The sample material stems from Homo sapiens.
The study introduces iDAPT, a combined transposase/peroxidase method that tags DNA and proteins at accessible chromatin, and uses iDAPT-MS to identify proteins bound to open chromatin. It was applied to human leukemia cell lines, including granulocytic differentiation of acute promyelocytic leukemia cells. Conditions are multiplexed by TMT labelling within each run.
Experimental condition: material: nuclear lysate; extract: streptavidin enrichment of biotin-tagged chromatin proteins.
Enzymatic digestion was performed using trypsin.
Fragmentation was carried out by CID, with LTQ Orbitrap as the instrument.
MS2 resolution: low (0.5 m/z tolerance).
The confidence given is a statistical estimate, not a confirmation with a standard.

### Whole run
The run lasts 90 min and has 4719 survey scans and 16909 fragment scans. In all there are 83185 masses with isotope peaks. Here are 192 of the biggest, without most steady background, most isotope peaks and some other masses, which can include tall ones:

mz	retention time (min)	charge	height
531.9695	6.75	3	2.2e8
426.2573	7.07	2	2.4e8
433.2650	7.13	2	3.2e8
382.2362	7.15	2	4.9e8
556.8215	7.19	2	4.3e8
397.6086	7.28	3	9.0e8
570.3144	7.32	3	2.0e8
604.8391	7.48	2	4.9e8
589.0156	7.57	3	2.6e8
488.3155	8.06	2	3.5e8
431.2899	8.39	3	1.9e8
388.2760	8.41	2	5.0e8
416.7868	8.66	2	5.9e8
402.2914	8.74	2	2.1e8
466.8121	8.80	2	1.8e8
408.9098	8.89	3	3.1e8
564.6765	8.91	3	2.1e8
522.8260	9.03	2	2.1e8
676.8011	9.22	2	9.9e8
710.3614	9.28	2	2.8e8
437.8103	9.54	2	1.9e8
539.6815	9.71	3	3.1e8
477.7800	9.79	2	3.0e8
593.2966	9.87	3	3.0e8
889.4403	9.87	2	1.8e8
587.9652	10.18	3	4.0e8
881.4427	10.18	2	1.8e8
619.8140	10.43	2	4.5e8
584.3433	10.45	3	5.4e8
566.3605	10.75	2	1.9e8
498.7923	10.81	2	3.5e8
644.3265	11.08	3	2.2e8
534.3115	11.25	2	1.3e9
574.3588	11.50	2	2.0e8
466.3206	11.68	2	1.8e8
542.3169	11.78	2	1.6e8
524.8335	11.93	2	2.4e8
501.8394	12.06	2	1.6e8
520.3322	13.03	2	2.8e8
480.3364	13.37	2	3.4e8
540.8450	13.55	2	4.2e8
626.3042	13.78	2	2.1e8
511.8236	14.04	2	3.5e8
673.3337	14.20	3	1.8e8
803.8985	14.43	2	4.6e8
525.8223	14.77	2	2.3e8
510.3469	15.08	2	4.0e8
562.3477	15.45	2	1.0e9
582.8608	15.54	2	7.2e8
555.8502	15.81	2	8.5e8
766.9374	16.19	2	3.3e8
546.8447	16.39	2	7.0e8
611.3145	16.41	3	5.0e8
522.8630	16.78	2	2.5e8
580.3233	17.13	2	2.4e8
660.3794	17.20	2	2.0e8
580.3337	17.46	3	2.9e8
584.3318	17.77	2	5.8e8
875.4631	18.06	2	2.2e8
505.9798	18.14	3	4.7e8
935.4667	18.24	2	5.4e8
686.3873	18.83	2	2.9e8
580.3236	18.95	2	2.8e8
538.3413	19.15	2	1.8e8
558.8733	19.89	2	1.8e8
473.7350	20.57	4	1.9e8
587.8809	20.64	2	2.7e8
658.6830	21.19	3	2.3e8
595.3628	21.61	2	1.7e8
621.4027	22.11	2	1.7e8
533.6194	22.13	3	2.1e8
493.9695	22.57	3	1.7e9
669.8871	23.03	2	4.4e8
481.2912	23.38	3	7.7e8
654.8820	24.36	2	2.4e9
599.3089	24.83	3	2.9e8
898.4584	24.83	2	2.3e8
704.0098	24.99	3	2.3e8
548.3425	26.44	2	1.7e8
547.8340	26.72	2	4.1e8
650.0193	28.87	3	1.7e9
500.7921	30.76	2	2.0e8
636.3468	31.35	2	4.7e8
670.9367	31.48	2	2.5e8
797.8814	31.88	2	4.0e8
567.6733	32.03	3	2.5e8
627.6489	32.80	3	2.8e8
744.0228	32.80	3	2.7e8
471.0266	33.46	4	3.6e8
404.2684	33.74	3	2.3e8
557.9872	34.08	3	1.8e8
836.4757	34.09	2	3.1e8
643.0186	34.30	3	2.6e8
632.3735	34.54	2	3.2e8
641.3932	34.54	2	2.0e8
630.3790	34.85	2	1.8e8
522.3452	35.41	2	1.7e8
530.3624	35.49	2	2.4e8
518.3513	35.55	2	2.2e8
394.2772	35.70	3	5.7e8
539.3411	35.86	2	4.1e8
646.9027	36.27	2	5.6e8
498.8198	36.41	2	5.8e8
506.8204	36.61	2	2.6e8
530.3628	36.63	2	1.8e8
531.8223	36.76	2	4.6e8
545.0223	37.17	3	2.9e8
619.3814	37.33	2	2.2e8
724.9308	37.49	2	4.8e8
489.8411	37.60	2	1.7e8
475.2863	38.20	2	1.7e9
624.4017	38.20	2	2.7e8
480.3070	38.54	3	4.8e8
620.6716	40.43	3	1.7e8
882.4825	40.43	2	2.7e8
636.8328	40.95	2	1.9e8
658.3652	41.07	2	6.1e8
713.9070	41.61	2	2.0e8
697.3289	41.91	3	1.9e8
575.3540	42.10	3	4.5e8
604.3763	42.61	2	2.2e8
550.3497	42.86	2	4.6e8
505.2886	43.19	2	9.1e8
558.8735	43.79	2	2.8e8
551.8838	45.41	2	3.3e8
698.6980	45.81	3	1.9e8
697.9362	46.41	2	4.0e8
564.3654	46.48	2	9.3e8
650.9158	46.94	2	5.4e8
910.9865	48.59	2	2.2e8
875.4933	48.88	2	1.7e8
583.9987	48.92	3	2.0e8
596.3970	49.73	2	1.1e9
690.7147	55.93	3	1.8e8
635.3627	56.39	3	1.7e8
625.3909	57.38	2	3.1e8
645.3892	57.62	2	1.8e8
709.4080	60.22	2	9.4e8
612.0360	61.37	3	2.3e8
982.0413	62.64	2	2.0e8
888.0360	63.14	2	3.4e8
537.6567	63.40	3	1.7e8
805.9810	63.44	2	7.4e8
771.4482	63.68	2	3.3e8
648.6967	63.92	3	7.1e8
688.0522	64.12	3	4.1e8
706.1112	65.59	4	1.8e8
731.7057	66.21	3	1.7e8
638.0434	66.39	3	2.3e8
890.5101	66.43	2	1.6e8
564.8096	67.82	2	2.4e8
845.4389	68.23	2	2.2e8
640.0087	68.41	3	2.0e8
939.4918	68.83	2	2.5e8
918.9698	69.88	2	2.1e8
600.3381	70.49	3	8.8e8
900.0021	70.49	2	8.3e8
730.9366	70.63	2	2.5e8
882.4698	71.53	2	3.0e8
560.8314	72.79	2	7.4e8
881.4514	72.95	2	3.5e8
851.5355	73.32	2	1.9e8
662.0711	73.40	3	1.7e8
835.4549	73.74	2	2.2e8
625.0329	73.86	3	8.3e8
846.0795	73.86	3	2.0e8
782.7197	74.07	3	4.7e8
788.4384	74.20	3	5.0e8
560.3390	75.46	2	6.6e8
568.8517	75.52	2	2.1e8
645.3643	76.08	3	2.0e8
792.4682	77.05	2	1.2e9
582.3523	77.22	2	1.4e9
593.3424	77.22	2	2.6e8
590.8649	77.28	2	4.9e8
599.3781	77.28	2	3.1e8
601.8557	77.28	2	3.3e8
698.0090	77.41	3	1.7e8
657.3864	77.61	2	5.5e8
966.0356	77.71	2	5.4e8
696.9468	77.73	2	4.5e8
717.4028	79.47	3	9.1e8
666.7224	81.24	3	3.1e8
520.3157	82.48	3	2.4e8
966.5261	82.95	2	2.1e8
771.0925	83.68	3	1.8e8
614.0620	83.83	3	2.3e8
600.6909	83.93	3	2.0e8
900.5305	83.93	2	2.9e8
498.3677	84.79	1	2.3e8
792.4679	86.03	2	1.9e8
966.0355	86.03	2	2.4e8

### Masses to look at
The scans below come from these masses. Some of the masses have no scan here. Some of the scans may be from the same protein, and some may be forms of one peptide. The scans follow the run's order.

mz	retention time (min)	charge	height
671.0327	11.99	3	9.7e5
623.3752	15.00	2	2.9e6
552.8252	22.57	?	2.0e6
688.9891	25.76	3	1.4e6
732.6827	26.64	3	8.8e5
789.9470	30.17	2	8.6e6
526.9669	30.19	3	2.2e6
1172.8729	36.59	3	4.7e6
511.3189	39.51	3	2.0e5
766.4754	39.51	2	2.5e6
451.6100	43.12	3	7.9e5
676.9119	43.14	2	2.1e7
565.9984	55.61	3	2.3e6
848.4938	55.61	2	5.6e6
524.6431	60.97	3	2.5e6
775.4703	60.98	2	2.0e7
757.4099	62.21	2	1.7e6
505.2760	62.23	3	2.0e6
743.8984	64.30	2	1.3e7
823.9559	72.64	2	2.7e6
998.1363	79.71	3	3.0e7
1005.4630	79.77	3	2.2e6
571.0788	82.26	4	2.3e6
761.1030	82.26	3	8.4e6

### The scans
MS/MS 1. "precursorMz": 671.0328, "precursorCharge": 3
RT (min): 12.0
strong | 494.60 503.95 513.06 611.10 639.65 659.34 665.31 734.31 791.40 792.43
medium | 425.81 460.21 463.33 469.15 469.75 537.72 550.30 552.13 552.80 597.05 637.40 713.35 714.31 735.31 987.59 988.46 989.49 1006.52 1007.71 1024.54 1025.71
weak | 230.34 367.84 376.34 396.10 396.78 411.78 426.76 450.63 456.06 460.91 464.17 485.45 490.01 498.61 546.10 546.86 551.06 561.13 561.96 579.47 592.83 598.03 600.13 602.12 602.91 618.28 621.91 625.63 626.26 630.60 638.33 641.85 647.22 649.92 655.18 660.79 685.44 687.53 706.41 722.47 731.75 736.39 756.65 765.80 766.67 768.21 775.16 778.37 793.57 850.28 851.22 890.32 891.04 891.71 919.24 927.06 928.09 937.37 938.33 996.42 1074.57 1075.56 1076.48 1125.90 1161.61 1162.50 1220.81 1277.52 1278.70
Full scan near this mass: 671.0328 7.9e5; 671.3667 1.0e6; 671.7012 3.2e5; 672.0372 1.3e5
Ions assigned: 376.34 y1+ | 463.33 y2+ | 550.30 y3+ | 637.40 y4+ | 734.31 y5+ | 791.40 y6+ | 987.59 y8+ | 494.60 y8++ | 1074.57 y9+ | 537.72 y9++ | 1161.61 y10+ | 649.92 y11++ | 713.35 b5+ | 850.28 b6+ | 425.81 b6++ | 937.37 b7+ | 469.75 b7++ | 1024.54 b8+ | 611.10 b10++ | 1277.52 b11+ | 639.65 b11++ | 1006.52 b8-H2O+ | 503.95 b8-H2O++ | 552.13 b9-H2O++ | 513.06 b8++ or b3+ | 665.31 prec-H2O+++ | 464.17 y2+ 13C | 638.33 y4+ 13C | 714.31 b5+ 13C | 735.31 y5+ 13C | 792.43 y6+ 13C | 1007.71 b8-H2O+ 13C | 1025.71 b8+ 13C | 1075.56 y9+ 13C | 1162.50 y10+ 13C
Sequence: [+229.1629]-PEGSLHSSPVGPSSSK[+229.1629] 99%

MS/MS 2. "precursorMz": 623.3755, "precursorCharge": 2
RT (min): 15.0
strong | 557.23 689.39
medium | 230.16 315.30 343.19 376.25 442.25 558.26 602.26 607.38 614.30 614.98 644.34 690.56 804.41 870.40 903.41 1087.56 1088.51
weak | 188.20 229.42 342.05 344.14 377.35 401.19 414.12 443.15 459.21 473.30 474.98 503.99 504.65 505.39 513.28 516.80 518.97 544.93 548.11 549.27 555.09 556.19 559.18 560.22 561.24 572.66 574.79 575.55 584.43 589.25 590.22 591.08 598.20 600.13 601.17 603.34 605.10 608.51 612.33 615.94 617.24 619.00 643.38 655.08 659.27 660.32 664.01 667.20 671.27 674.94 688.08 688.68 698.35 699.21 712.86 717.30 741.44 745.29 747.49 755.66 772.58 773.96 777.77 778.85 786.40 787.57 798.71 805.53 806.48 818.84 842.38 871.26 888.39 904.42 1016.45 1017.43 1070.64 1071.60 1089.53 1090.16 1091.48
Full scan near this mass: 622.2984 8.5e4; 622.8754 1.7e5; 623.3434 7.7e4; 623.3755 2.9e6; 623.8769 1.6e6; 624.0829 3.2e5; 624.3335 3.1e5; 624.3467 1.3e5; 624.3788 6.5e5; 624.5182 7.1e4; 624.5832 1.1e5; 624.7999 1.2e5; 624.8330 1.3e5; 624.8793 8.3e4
Ions assigned: 376.25 y1+ | 505.39 y2+ | 602.26 y3+ | 689.39 y4+ | 804.41 y5+ | 903.41 y6+ | 343.19 b1+ | 442.25 b2+ | 557.23 b3+ | 644.34 b4+ | 870.40 b6+ | 671.27 y4-H2O+ | 786.40 y5-H2O+ | 315.30 a1+ | 614.30 prec-H2O++ | 377.35 y1+ 13C | 443.15 b2+ 13C | 558.26 b3+ 13C | 603.34 y3+ 13C | 690.56 y4+ 13C | 805.53 y5+ 13C | 871.26 b6+ 13C | 904.42 y6+ 13C
Sequence: [+229.1629]-IVDSPEK[+229.1629] 99%

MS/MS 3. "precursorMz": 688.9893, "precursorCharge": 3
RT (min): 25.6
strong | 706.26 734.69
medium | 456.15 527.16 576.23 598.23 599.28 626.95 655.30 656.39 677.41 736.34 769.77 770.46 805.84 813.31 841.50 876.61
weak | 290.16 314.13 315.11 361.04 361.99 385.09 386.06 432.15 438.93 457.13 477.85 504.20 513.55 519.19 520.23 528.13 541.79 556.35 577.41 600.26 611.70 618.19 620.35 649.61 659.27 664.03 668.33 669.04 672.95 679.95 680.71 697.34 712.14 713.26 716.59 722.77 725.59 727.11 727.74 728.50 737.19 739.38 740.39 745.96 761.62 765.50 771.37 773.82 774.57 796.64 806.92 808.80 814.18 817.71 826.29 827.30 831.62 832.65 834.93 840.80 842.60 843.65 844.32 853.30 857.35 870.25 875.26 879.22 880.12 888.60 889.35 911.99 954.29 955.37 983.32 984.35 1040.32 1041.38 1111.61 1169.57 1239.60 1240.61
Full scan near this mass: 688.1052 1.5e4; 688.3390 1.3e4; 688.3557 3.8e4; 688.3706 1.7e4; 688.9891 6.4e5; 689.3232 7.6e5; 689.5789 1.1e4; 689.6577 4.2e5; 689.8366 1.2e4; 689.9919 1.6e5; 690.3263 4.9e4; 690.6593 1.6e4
Ions assigned: 290.16 y2+ | 361.04 y3+ | 432.15 y4+ | 519.19 y5+ | 576.23 y6+ | 739.38 y7+ | 826.29 y8+ | 541.79 y12++ | 626.95 y14++ | 677.41 y15++ | 706.26 y16++ | 734.69 y17++ | 769.77 y18++ | 805.84 y19++ | 840.80 y20++ | 876.61 y21++ | 314.13 b3+ | 385.09 b4+ | 456.15 b5+ | 527.16 b6+ | 655.30 b8+ | 813.31 b10+ | 1111.61 b14+ | 556.35 b14++ | 620.35 b16++ | 736.34 b18-H2O++ | 598.23 b7+ or y13++ | 361.99 y3+ 13C | 386.06 b4+ 13C | 457.13 b5+ 13C | 520.23 y5+ 13C | 528.13 b6+ 13C | 577.41 y6+ 13C | 656.39 b8+ 13C | 740.39 y7+ 13C | 814.18 b10+ 13C | 827.30 y8+ 13C
Sequence: [+42.0106]-AEAAAAAGGTGLGAGASYGSAADR 99%

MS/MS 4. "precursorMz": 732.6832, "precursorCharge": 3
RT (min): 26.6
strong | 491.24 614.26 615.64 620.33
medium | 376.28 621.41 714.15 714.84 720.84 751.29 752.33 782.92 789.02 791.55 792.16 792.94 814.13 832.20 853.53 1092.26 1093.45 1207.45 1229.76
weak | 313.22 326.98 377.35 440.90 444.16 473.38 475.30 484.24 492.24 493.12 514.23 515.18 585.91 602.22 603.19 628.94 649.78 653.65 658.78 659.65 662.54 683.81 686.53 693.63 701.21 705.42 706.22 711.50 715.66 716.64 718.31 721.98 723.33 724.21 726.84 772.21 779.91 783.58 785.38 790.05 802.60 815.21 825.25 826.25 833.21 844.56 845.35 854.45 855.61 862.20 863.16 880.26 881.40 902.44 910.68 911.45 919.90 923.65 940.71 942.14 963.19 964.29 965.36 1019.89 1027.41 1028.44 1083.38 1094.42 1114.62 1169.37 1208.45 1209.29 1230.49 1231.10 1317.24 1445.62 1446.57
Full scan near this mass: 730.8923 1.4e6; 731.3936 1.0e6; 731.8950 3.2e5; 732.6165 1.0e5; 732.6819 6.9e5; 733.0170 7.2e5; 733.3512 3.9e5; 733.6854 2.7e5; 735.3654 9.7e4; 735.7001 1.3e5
Ions assigned: 376.28 y1+ | 491.24 y2+ | 620.33 y3+ | 751.29 y4+ | 880.26 y5+ | 1169.37 y8+ | 628.94 y9++ | 792.16 y12++ | 444.16 b2+ | 614.26 b4+ | 711.50 b5+ | 1027.41 b8+ | 1114.62 b9+ | 1229.76 b10+ | 615.64 b10++ | 1445.62 b12+ | 789.02 b13++ | 853.53 b14++ | 782.92 y12-H2O++ | 714.15 b12-H2O++ | 377.35 y1+ 13C | 492.24 y2+ 13C | 621.41 y3+ 13C | 752.33 y4+ 13C | 1446.57 b12+ 13C
Sequence: [+229.1629]-VDGIPNDSSDSEMEDK[+229.1629] 99%

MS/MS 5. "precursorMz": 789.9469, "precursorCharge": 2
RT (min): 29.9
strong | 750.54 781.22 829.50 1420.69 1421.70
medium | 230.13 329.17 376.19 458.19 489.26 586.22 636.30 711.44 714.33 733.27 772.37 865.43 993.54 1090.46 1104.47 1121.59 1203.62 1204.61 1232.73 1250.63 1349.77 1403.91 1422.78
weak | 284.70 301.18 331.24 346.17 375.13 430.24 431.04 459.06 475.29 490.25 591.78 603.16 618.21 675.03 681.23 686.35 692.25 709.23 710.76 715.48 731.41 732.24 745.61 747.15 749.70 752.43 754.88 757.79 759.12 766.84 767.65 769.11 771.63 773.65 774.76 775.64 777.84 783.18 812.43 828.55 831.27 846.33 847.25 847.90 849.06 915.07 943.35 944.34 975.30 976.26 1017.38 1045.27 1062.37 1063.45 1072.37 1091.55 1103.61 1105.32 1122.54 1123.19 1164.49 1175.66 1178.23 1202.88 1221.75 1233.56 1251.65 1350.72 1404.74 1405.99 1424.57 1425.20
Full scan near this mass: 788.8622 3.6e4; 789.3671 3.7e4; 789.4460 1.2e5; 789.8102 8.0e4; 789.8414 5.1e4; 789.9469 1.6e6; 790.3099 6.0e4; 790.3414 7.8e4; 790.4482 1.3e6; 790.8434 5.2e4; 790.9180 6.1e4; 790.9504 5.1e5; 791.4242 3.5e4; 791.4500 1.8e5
Ions assigned: 376.19 y1+ | 489.26 y2+ | 636.30 y3+ | 750.54 y4+ | 865.43 y5+ | 993.54 y6+ | 1121.59 y7+ | 1250.63 y8+ | 329.17 b1+ | 458.19 b2+ | 586.22 b3+ | 714.33 b4+ | 829.50 b5+ | 943.35 b6+ | 1090.46 b7+ | 1203.62 b8+ | 1103.61 y7-H2O+ | 1104.47 y7-NH3+ | 812.43 b5-NH3+ | 1072.37 b7-H2O+ | 301.18 a1+ | 430.24 a2+ | 686.35 a4+ | 781.22 prec-H2O++ | 459.06 b2+ 13C | 490.25 y2+ 13C | 715.48 b4+ 13C | 944.34 b6+ 13C | 1091.55 b7+ 13C | 1105.32 y7-NH3+ 13C | 1122.54 y7+ 13C | 1204.61 b8+ 13C | 1251.65 y8+ 13C
Sequence: [+229.1629]-VEQQDNFLK[+229.1629] 99%

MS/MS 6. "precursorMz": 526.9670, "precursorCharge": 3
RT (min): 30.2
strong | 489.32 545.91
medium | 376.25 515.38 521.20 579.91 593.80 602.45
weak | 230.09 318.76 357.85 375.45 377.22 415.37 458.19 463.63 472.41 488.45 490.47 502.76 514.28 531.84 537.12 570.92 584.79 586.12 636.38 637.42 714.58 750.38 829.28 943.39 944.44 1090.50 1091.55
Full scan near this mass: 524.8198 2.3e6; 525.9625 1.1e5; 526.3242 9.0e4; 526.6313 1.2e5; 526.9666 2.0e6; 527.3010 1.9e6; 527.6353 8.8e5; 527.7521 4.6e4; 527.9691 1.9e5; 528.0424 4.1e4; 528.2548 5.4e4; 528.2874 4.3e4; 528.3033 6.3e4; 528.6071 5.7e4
Same neutral mass as scan 5, in a different charge state and at about the same time. Recurring here: that scan's b2+, b5+, b6+, b7+, y1+, y2+, y3+ and y4+.
Ions assigned: 376.25 y1+ | 489.32 y2+ | 636.38 y3+ | 750.38 y4+ | 458.19 b2+ | 357.85 b4++ | 829.28 b5+ | 415.37 b5++ | 943.39 b6+ | 1090.50 b7+ | 545.91 b7++ | 602.45 b8++ | 488.45 y6-H2O++ | 593.80 b8-H2O++ or b8-NH3++ | 521.20 prec-H2O+++ | 377.22 y1+ 13C | 490.47 y2+ 13C | 637.42 y3+ 13C | 944.44 b6+ 13C | 1091.55 b7+ 13C
Sequence: [+229.1629]-VEQQDNFLK[+229.1629] 99%

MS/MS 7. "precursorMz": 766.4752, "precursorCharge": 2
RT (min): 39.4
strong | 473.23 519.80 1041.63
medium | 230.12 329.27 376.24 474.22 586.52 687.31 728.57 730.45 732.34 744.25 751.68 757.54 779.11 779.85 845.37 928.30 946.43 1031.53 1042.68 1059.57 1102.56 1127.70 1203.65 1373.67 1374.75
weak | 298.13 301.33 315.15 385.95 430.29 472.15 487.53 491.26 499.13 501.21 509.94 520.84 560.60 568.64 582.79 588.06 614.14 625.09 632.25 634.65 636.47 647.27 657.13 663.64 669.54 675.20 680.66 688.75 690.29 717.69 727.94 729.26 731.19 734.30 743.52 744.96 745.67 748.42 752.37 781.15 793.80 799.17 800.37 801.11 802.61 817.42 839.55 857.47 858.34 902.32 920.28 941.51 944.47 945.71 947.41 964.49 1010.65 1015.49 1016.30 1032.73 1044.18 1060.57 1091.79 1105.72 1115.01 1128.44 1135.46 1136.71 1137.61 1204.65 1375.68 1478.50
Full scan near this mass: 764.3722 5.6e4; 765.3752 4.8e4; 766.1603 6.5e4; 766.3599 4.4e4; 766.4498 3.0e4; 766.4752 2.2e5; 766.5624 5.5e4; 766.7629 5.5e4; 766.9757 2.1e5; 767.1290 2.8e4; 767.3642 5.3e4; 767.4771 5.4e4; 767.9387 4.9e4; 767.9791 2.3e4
Ions assigned: 376.24 y1+ | 586.52 y3+ | 687.31 y4+ | 800.37 y5+ | 857.47 y6+ | 944.47 y7+ | 1031.53 y8+ | 1102.56 y9+ | 1203.65 y10+ | 329.27 b1+ | 430.29 b2+ | 501.21 b3+ | 732.34 b6+ | 845.37 b7+ | 946.43 b8+ | 1059.57 b9+ | 839.55 y6-H2O+ | 1041.63 b9-H2O+ | 647.27 a5+ | 817.42 a7+ | 473.23 y2+ or a3+ | 757.54 prec-H2O++ | 947.41 b8+ 13C | 1032.73 y8+ 13C | 1042.68 b9-H2O+ 13C | 1060.57 b9+ 13C | 1204.65 y10+ 13C
Sequence: [+229.1629]-VTASSGITIPK[+229.1629] 99%

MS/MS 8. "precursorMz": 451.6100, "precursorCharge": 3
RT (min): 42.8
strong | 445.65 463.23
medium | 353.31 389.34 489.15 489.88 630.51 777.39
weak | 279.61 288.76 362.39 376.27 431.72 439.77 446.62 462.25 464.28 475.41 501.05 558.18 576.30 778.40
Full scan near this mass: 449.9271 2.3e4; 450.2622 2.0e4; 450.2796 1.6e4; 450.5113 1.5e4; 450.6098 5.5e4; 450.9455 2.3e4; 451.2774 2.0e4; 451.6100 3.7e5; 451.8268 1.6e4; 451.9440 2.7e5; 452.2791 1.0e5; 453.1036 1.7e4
Ions assigned: 376.27 y1+ | 463.23 y2+ | 576.30 y3+ | 362.39 y4++ | 630.51 b4+ | 777.39 b5+ | 389.34 b5++ | 489.15 b7++ | 353.31 y4-H2O++ | 464.28 y2+ 13C | 778.40 b5+ 13C
Sequence: [+229.1629]-TAVEFLSK[+229.1629] 99%

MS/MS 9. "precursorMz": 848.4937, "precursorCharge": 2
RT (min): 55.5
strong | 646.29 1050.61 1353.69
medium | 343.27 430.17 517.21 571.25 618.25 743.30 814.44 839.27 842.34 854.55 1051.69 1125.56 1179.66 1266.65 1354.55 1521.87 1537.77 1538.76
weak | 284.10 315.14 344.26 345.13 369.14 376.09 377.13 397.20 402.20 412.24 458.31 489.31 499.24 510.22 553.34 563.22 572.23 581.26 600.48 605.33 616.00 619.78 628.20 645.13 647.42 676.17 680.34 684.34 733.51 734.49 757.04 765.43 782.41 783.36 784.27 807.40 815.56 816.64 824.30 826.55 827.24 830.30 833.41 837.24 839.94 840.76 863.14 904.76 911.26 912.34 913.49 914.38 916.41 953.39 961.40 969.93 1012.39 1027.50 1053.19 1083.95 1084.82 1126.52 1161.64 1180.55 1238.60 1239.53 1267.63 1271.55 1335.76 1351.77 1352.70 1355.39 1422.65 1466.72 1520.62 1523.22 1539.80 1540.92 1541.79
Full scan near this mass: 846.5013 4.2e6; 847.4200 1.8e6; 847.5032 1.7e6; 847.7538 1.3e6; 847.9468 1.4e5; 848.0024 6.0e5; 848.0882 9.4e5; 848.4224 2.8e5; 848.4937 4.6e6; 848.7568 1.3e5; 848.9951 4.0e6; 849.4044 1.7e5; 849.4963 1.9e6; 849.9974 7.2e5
Ions assigned: 571.25 y5+ | 854.55 y8+ | 953.39 y9+ | 1050.61 y10+ | 1179.66 y11+ | 1266.65 y12+ | 1353.69 y13+ | 343.27 b1+ | 430.17 b2+ | 517.21 b3+ | 646.29 b4+ | 743.30 b5+ | 842.34 b6+ | 1125.56 b9+ | 1238.60 b10+ | 1351.77 b11+ | 1422.65 b12+ | 1521.87 b13+ | 1161.64 y11-H2O+ | 1335.76 y13-H2O+ | 499.24 b3-H2O+ | 628.20 b4-H2O+ | 824.30 b6-H2O+ | 315.14 a1+ | 489.31 a3+ | 618.25 a4+ | 814.44 a6+ | 839.27 prec-H2O++ | 572.23 y5+ 13C | 647.42 b4+ 13C | 1051.69 y10+ 13C | 1126.52 b9+ 13C | 1180.55 y11+ 13C | 1239.53 b10+ 13C | 1267.63 y12+ 13C | 1352.70 b11+ 13C | 1354.55 y13+ 13C
Sequence: [+229.1629]-ISSEPVPGEIIAVR 99%

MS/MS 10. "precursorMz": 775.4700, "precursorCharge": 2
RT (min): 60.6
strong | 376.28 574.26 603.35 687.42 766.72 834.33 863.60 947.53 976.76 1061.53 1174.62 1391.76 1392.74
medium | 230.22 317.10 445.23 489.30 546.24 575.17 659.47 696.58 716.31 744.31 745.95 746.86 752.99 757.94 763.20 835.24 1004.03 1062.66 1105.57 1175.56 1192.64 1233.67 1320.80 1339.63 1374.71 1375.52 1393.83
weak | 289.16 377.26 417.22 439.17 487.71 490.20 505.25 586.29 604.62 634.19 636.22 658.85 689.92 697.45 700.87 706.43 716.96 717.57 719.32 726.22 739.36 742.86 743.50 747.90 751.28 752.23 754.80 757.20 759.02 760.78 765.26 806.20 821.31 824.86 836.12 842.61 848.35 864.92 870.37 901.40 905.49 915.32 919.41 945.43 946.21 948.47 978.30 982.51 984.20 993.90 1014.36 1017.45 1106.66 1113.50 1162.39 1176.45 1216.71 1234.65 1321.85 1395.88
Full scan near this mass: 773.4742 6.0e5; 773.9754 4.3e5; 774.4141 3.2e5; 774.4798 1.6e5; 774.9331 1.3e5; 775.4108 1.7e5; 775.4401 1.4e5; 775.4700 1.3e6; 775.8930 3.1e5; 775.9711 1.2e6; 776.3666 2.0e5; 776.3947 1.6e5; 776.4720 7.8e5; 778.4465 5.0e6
Ions assigned: 376.28 y1+ | 489.30 y2+ | 603.35 y3+ | 716.31 y4+ | 863.60 y5+ | 976.76 y6+ | 1105.57 y7+ | 1233.67 y8+ | 317.10 b1+ | 445.23 b2+ | 574.26 b3+ | 687.42 b4+ | 834.33 b5+ | 947.53 b6+ | 1061.53 b7+ | 1174.62 b8+ | 586.29 y3-NH3+ | 1216.71 y8-NH3+ | 289.16 a1+ | 417.22 a2+ | 546.24 a3+ | 766.72 prec-H2O++ | 377.26 y1+ 13C | 490.20 y2+ 13C | 575.17 b3+ 13C | 835.24 b5+ 13C | 948.47 b6+ 13C | 1062.66 b7+ 13C | 1106.66 y7+ 13C | 1175.56 b8+ 13C | 1234.65 y8+ 13C
Sequence: [+229.1629]-SQEIFLNLK[+229.1629] 99%

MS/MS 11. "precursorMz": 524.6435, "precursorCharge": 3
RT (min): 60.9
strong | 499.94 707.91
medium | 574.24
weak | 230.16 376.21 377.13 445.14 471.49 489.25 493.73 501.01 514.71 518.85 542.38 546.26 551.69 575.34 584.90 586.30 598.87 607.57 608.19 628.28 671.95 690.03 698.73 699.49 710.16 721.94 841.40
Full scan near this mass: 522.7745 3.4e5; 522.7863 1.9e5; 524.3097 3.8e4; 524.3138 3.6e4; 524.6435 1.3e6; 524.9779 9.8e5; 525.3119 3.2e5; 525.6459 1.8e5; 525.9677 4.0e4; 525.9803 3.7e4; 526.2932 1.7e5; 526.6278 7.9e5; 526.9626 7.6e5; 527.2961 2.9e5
Ions assigned: no ion series assigned
Sequence: no confident match

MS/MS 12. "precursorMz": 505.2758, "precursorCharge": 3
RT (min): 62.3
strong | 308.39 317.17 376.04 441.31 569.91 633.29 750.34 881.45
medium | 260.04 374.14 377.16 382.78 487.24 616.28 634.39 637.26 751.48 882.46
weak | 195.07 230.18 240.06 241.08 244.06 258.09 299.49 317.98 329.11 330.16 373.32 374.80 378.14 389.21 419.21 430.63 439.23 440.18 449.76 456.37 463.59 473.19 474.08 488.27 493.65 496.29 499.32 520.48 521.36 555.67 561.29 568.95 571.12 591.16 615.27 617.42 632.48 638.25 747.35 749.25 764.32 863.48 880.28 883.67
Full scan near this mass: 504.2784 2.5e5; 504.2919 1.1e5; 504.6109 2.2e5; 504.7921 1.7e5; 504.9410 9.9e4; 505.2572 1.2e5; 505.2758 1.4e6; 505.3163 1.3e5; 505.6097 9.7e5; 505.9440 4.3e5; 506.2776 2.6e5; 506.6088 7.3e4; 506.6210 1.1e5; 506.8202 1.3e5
Ions assigned: 633.29 y3+ | 317.17 y3++ | 764.32 y4+ | 382.78 y4++ | 637.26 b3+ | 750.34 b4+ | 881.45 b5+ | 441.31 b5++ | 569.91 b7++ | 487.24 y2-H2O+ | 615.27 y3-H2O+ | 616.28 y3-NH3+ | 496.29 b6-H2O++ | 374.14 y4-NH3++ or y4-H2O++ | 376.04 b4++ or y1+ | 617.42 y3-NH3+ 13C | 634.39 y3+ 13C | 638.25 b3+ 13C | 751.48 b4+ 13C | 882.46 b5+ 13C
Sequence: [+229.1629]-FMELMQEK[+229.1629] 99%

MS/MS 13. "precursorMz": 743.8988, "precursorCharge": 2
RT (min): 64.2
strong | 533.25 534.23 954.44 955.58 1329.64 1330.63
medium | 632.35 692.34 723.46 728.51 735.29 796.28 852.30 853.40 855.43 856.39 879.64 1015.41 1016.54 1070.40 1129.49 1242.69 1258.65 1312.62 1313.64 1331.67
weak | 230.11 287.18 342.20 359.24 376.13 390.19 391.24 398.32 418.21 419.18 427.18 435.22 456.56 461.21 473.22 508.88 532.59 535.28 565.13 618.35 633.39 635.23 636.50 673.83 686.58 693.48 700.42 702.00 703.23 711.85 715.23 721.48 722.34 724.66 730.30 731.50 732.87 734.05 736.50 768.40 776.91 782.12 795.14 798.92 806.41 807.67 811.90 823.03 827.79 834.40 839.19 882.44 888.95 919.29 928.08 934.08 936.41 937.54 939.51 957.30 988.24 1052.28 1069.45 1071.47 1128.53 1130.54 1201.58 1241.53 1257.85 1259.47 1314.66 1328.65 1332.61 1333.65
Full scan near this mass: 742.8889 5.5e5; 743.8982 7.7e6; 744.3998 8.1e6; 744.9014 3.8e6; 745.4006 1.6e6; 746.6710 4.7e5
Ions assigned: 359.24 y3+ | 635.23 y5+ | 692.34 y6+ | 855.43 y7+ | 954.44 y8+ | 1069.45 y9+ | 287.18 b1+ | 418.21 b2+ | 533.25 b3+ | 632.35 b4+ | 852.30 b6+ | 1015.41 b7+ | 1128.53 b8+ | 1241.53 b9+ | 1312.62 b10+ | 342.20 y3-NH3+ | 618.35 y5-NH3+ | 834.40 b6-H2O+ | 390.19 a2+ | 419.18 b2+ 13C | 633.39 b4+ 13C | 693.48 y6+ 13C
Sequence: [+229.1629]-GMDVYGYLLAR 99%

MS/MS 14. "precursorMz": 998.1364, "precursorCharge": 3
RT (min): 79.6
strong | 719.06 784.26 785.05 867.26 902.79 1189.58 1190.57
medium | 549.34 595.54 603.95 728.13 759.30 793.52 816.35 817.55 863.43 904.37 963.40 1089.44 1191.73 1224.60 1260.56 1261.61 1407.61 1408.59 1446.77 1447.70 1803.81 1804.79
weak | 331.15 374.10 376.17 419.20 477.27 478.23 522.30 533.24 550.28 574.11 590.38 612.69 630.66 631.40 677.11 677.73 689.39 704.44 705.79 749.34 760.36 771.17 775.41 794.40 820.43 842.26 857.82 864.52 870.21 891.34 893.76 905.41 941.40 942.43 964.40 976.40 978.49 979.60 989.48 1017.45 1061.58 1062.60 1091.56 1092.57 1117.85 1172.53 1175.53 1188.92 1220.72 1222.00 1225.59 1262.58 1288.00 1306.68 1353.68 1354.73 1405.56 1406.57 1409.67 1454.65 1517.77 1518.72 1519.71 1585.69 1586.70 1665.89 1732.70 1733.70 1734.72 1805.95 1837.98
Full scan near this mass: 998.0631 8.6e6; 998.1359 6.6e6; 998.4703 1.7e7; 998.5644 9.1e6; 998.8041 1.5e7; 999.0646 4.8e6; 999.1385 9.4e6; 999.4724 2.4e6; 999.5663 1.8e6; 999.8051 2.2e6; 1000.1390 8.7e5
Ions assigned: 419.20 y3+ | 533.24 y4+ | 759.30 y6+ | 816.35 y7+ | 963.40 y8+ | 1189.58 y10+ | 595.54 y10++ | 1260.56 y11+ | 1407.61 y12+ | 704.44 y12++ | 820.43 y14++ | 749.34 b4+ | 863.43 b5+ | 1061.58 b7+ | 1224.60 b8+ | 1353.68 b9+ | 1454.65 b10+ | 1585.69 b11+ | 793.52 b11++ | 1732.70 b12+ | 867.26 b12++ | 1803.81 b13+ | 902.79 b13++ | 1089.44 b16++ | 1172.53 y10-NH3+ | 784.26 b11-H2O++ | 331.15 a1+ | 760.36 y6+ 13C | 864.52 b5+ 13C | 964.40 y8+ 13C | 1062.60 b7+ 13C | 1190.57 y10+ 13C | 1225.59 b8+ 13C | 1261.61 y11+ 13C | 1354.73 b9+ 13C | 1586.70 b11+ 13C | 1733.70 b12+ 13C | 1804.79 b13+ 13C
Sequence: [+229.1629]-EVQYNPTYETMFAPEFGPENPFR 99%

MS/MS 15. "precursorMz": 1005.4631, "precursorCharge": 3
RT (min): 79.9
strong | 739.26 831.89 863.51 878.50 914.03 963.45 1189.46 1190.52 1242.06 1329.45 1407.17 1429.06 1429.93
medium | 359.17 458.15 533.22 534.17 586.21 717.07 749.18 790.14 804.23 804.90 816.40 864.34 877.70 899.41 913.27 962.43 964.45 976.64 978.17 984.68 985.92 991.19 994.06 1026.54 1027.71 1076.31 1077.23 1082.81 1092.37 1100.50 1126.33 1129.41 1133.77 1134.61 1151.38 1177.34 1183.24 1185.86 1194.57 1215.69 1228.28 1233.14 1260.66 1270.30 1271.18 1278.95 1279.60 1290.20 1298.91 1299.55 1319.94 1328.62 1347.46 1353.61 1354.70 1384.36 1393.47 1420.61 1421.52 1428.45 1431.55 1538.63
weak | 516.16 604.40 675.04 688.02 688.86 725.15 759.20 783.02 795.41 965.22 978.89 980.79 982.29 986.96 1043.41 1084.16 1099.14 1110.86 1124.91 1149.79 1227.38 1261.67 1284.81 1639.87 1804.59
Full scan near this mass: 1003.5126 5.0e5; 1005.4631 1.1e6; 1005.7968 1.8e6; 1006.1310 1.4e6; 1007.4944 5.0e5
Against scan 14, the neutral mass is about 21.98 Da heavier. Shared peaks include that scan's b4+, b5+, y4+, y6+, y7+, y8+, y10+ and y11+. Shifted by that mass, divided by the ion's charge: scan 14's b11++ to 804.23.
Ions assigned: 533.22 y4+ | 759.20 y6+ | 816.40 y7+ | 963.45 y8+ | 1092.37 y9+ | 1189.46 y10+ | 1260.66 y11+ | 1538.63 y13+ | 1639.87 y14+ | 1076.31 y18++ | 1133.77 y19++ | 1278.95 y21++ | 1328.62 y22++ | 359.17 b1+ | 458.15 b2+ | 586.21 b3+ | 749.18 b4+ | 863.51 b5+ | 804.23 b11++ | 877.70 b12++ | 913.27 b13++ | 1026.54 b15++ | 1177.34 b18++ | 1298.91 b20++ | 1420.61 b22++ | 516.16 y4-NH3+ | 1043.41 b7-H2O+ | 795.41 b11-H2O++ | 1347.46 b21++ or a9+ | 534.17 y4+ 13C | 864.34 b5+ 13C | 964.45 y8+ 13C | 1190.52 y10+ 13C | 1261.67 y11+ 13C
Sequence: [+229.1629]-EVQYNPTYETMFAPEFGPENPFR with a sodium ion in place of a proton (+21.982 Da) (unlocalised) 90%

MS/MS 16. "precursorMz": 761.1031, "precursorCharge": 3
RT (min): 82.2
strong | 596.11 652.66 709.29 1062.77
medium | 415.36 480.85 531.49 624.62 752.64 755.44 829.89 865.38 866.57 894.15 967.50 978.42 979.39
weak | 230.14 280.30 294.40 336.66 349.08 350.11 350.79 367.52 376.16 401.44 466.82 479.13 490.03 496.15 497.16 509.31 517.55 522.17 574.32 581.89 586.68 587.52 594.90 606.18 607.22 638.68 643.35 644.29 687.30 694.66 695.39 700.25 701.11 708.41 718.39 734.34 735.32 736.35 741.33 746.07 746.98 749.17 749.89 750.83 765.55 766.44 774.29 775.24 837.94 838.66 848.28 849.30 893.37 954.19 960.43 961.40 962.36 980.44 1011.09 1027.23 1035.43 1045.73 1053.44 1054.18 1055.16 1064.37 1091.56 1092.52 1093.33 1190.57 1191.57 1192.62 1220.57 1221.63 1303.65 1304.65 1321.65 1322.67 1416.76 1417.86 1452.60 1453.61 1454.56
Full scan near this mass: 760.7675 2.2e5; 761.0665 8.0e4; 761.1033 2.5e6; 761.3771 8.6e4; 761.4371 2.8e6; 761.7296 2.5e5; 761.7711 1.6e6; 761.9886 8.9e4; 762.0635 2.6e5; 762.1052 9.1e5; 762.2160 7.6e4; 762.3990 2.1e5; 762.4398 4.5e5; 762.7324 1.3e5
Ions assigned: 349.08 y3+ | 496.15 y4+ | 865.38 y7+ | 978.42 y8+ | 1091.56 y9+ | 1220.57 y10+ | 1321.65 y11+ | 1452.60 y12+ | 587.52 b1+ | 415.36 b3++ | 531.49 b5++ | 1190.57 b6+ | 596.11 b6++ | 652.66 b7++ | 709.29 b8++ | 765.55 b9++ | 829.89 b10++ | 967.50 b12++ | 1054.18 b14++ | 607.22 y5-NH3+ | 734.34 y6-H2O+ | 735.32 y6-NH3+ | 480.85 b4++ or y8-H2O++ | 755.44 prec-H2O+++ | 350.11 y3+ 13C | 497.16 y4+ 13C | 736.35 y6-NH3+ 13C | 979.39 y8+ 13C | 1092.52 y9+ 13C | 1191.57 b6+ 13C | 1221.63 y10+ 13C | 1322.67 y11+ 13C
Sequence: [+229.1629]-K[+229.1629]LEMTELLLQQFSSR 99%

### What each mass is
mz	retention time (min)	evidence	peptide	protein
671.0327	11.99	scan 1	[+229.1629]-PEGSLHSSPVGPSSSK[+229.1629]	ZC3H4
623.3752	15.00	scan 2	[+229.1629]-IVDSPEK[+229.1629]	NUF2
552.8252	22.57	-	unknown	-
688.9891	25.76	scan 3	[+42.0106]-AEAAAAAGGTGLGAGASYGSAADR	AGPS
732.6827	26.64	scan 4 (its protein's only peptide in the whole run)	[+229.1629]-VDGIPNDSSDSEMEDK[+229.1629]	YTHDC2 (rests on one peptide)
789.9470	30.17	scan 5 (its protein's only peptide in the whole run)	[+229.1629]-VEQQDNFLK[+229.1629]	GLE1 (rests on one peptide)
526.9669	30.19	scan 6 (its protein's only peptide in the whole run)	[+229.1629]-VEQQDNFLK[+229.1629]	GLE1 (rests on one peptide)
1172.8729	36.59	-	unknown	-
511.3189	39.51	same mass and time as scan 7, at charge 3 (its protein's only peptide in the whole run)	[+229.1629]-VTASSGITIPK[+229.1629]	SMARCE1 (rests on one peptide)
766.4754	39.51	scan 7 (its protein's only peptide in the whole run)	[+229.1629]-VTASSGITIPK[+229.1629]	SMARCE1 (rests on one peptide)
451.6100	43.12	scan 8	[+229.1629]-TAVEFLSK[+229.1629]	DHX30
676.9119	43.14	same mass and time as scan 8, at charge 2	[+229.1629]-TAVEFLSK[+229.1629]	DHX30
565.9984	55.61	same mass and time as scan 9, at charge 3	[+229.1629]-ISSEPVPGEIIAVR	L3MBTL2
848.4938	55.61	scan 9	[+229.1629]-ISSEPVPGEIIAVR	L3MBTL2
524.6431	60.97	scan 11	unknown	-
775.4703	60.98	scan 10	[+229.1629]-SQEIFLNLK[+229.1629]	NUF2
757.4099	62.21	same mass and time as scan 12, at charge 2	[+229.1629]-FMELMQEK[+229.1629]	GOLGA2
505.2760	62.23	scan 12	[+229.1629]-FMELMQEK[+229.1629]	GOLGA2
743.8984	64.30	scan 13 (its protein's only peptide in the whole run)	[+229.1629]-GMDVYGYLLAR	ANAPC7 (rests on one peptide)
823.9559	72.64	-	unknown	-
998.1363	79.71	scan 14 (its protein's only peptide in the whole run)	[+229.1629]-EVQYNPTYETMFAPEFGPENPFR	CDC40 (rests on one peptide)
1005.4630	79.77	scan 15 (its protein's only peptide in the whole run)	[+229.1629]-EVQYNPTYETMFAPEFGPENPFR + a sodium ion in place of a proton (+21.982 Da) (site open)	CDC40 (rests on one peptide)
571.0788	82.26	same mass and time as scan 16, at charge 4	[+229.1629]-K[+229.1629]LEMTELLLQQFSSR	GOLGA2
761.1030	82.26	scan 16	[+229.1629]-K[+229.1629]LEMTELLLQQFSSR	GOLGA2

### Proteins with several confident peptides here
- Scans 2 and 10: 2 peptides of Kinetochore protein Nuf2 (NUF2, Q9BZD4). These scans cover residues 244-250 and 419-427 of its 464 residues.
- Scans 12 and 16: 2 peptides of Golgin subfamily A member 2 (GOLGA2, Q08379). These scans cover residues 341-355 and 812-819 of its 1002 residues.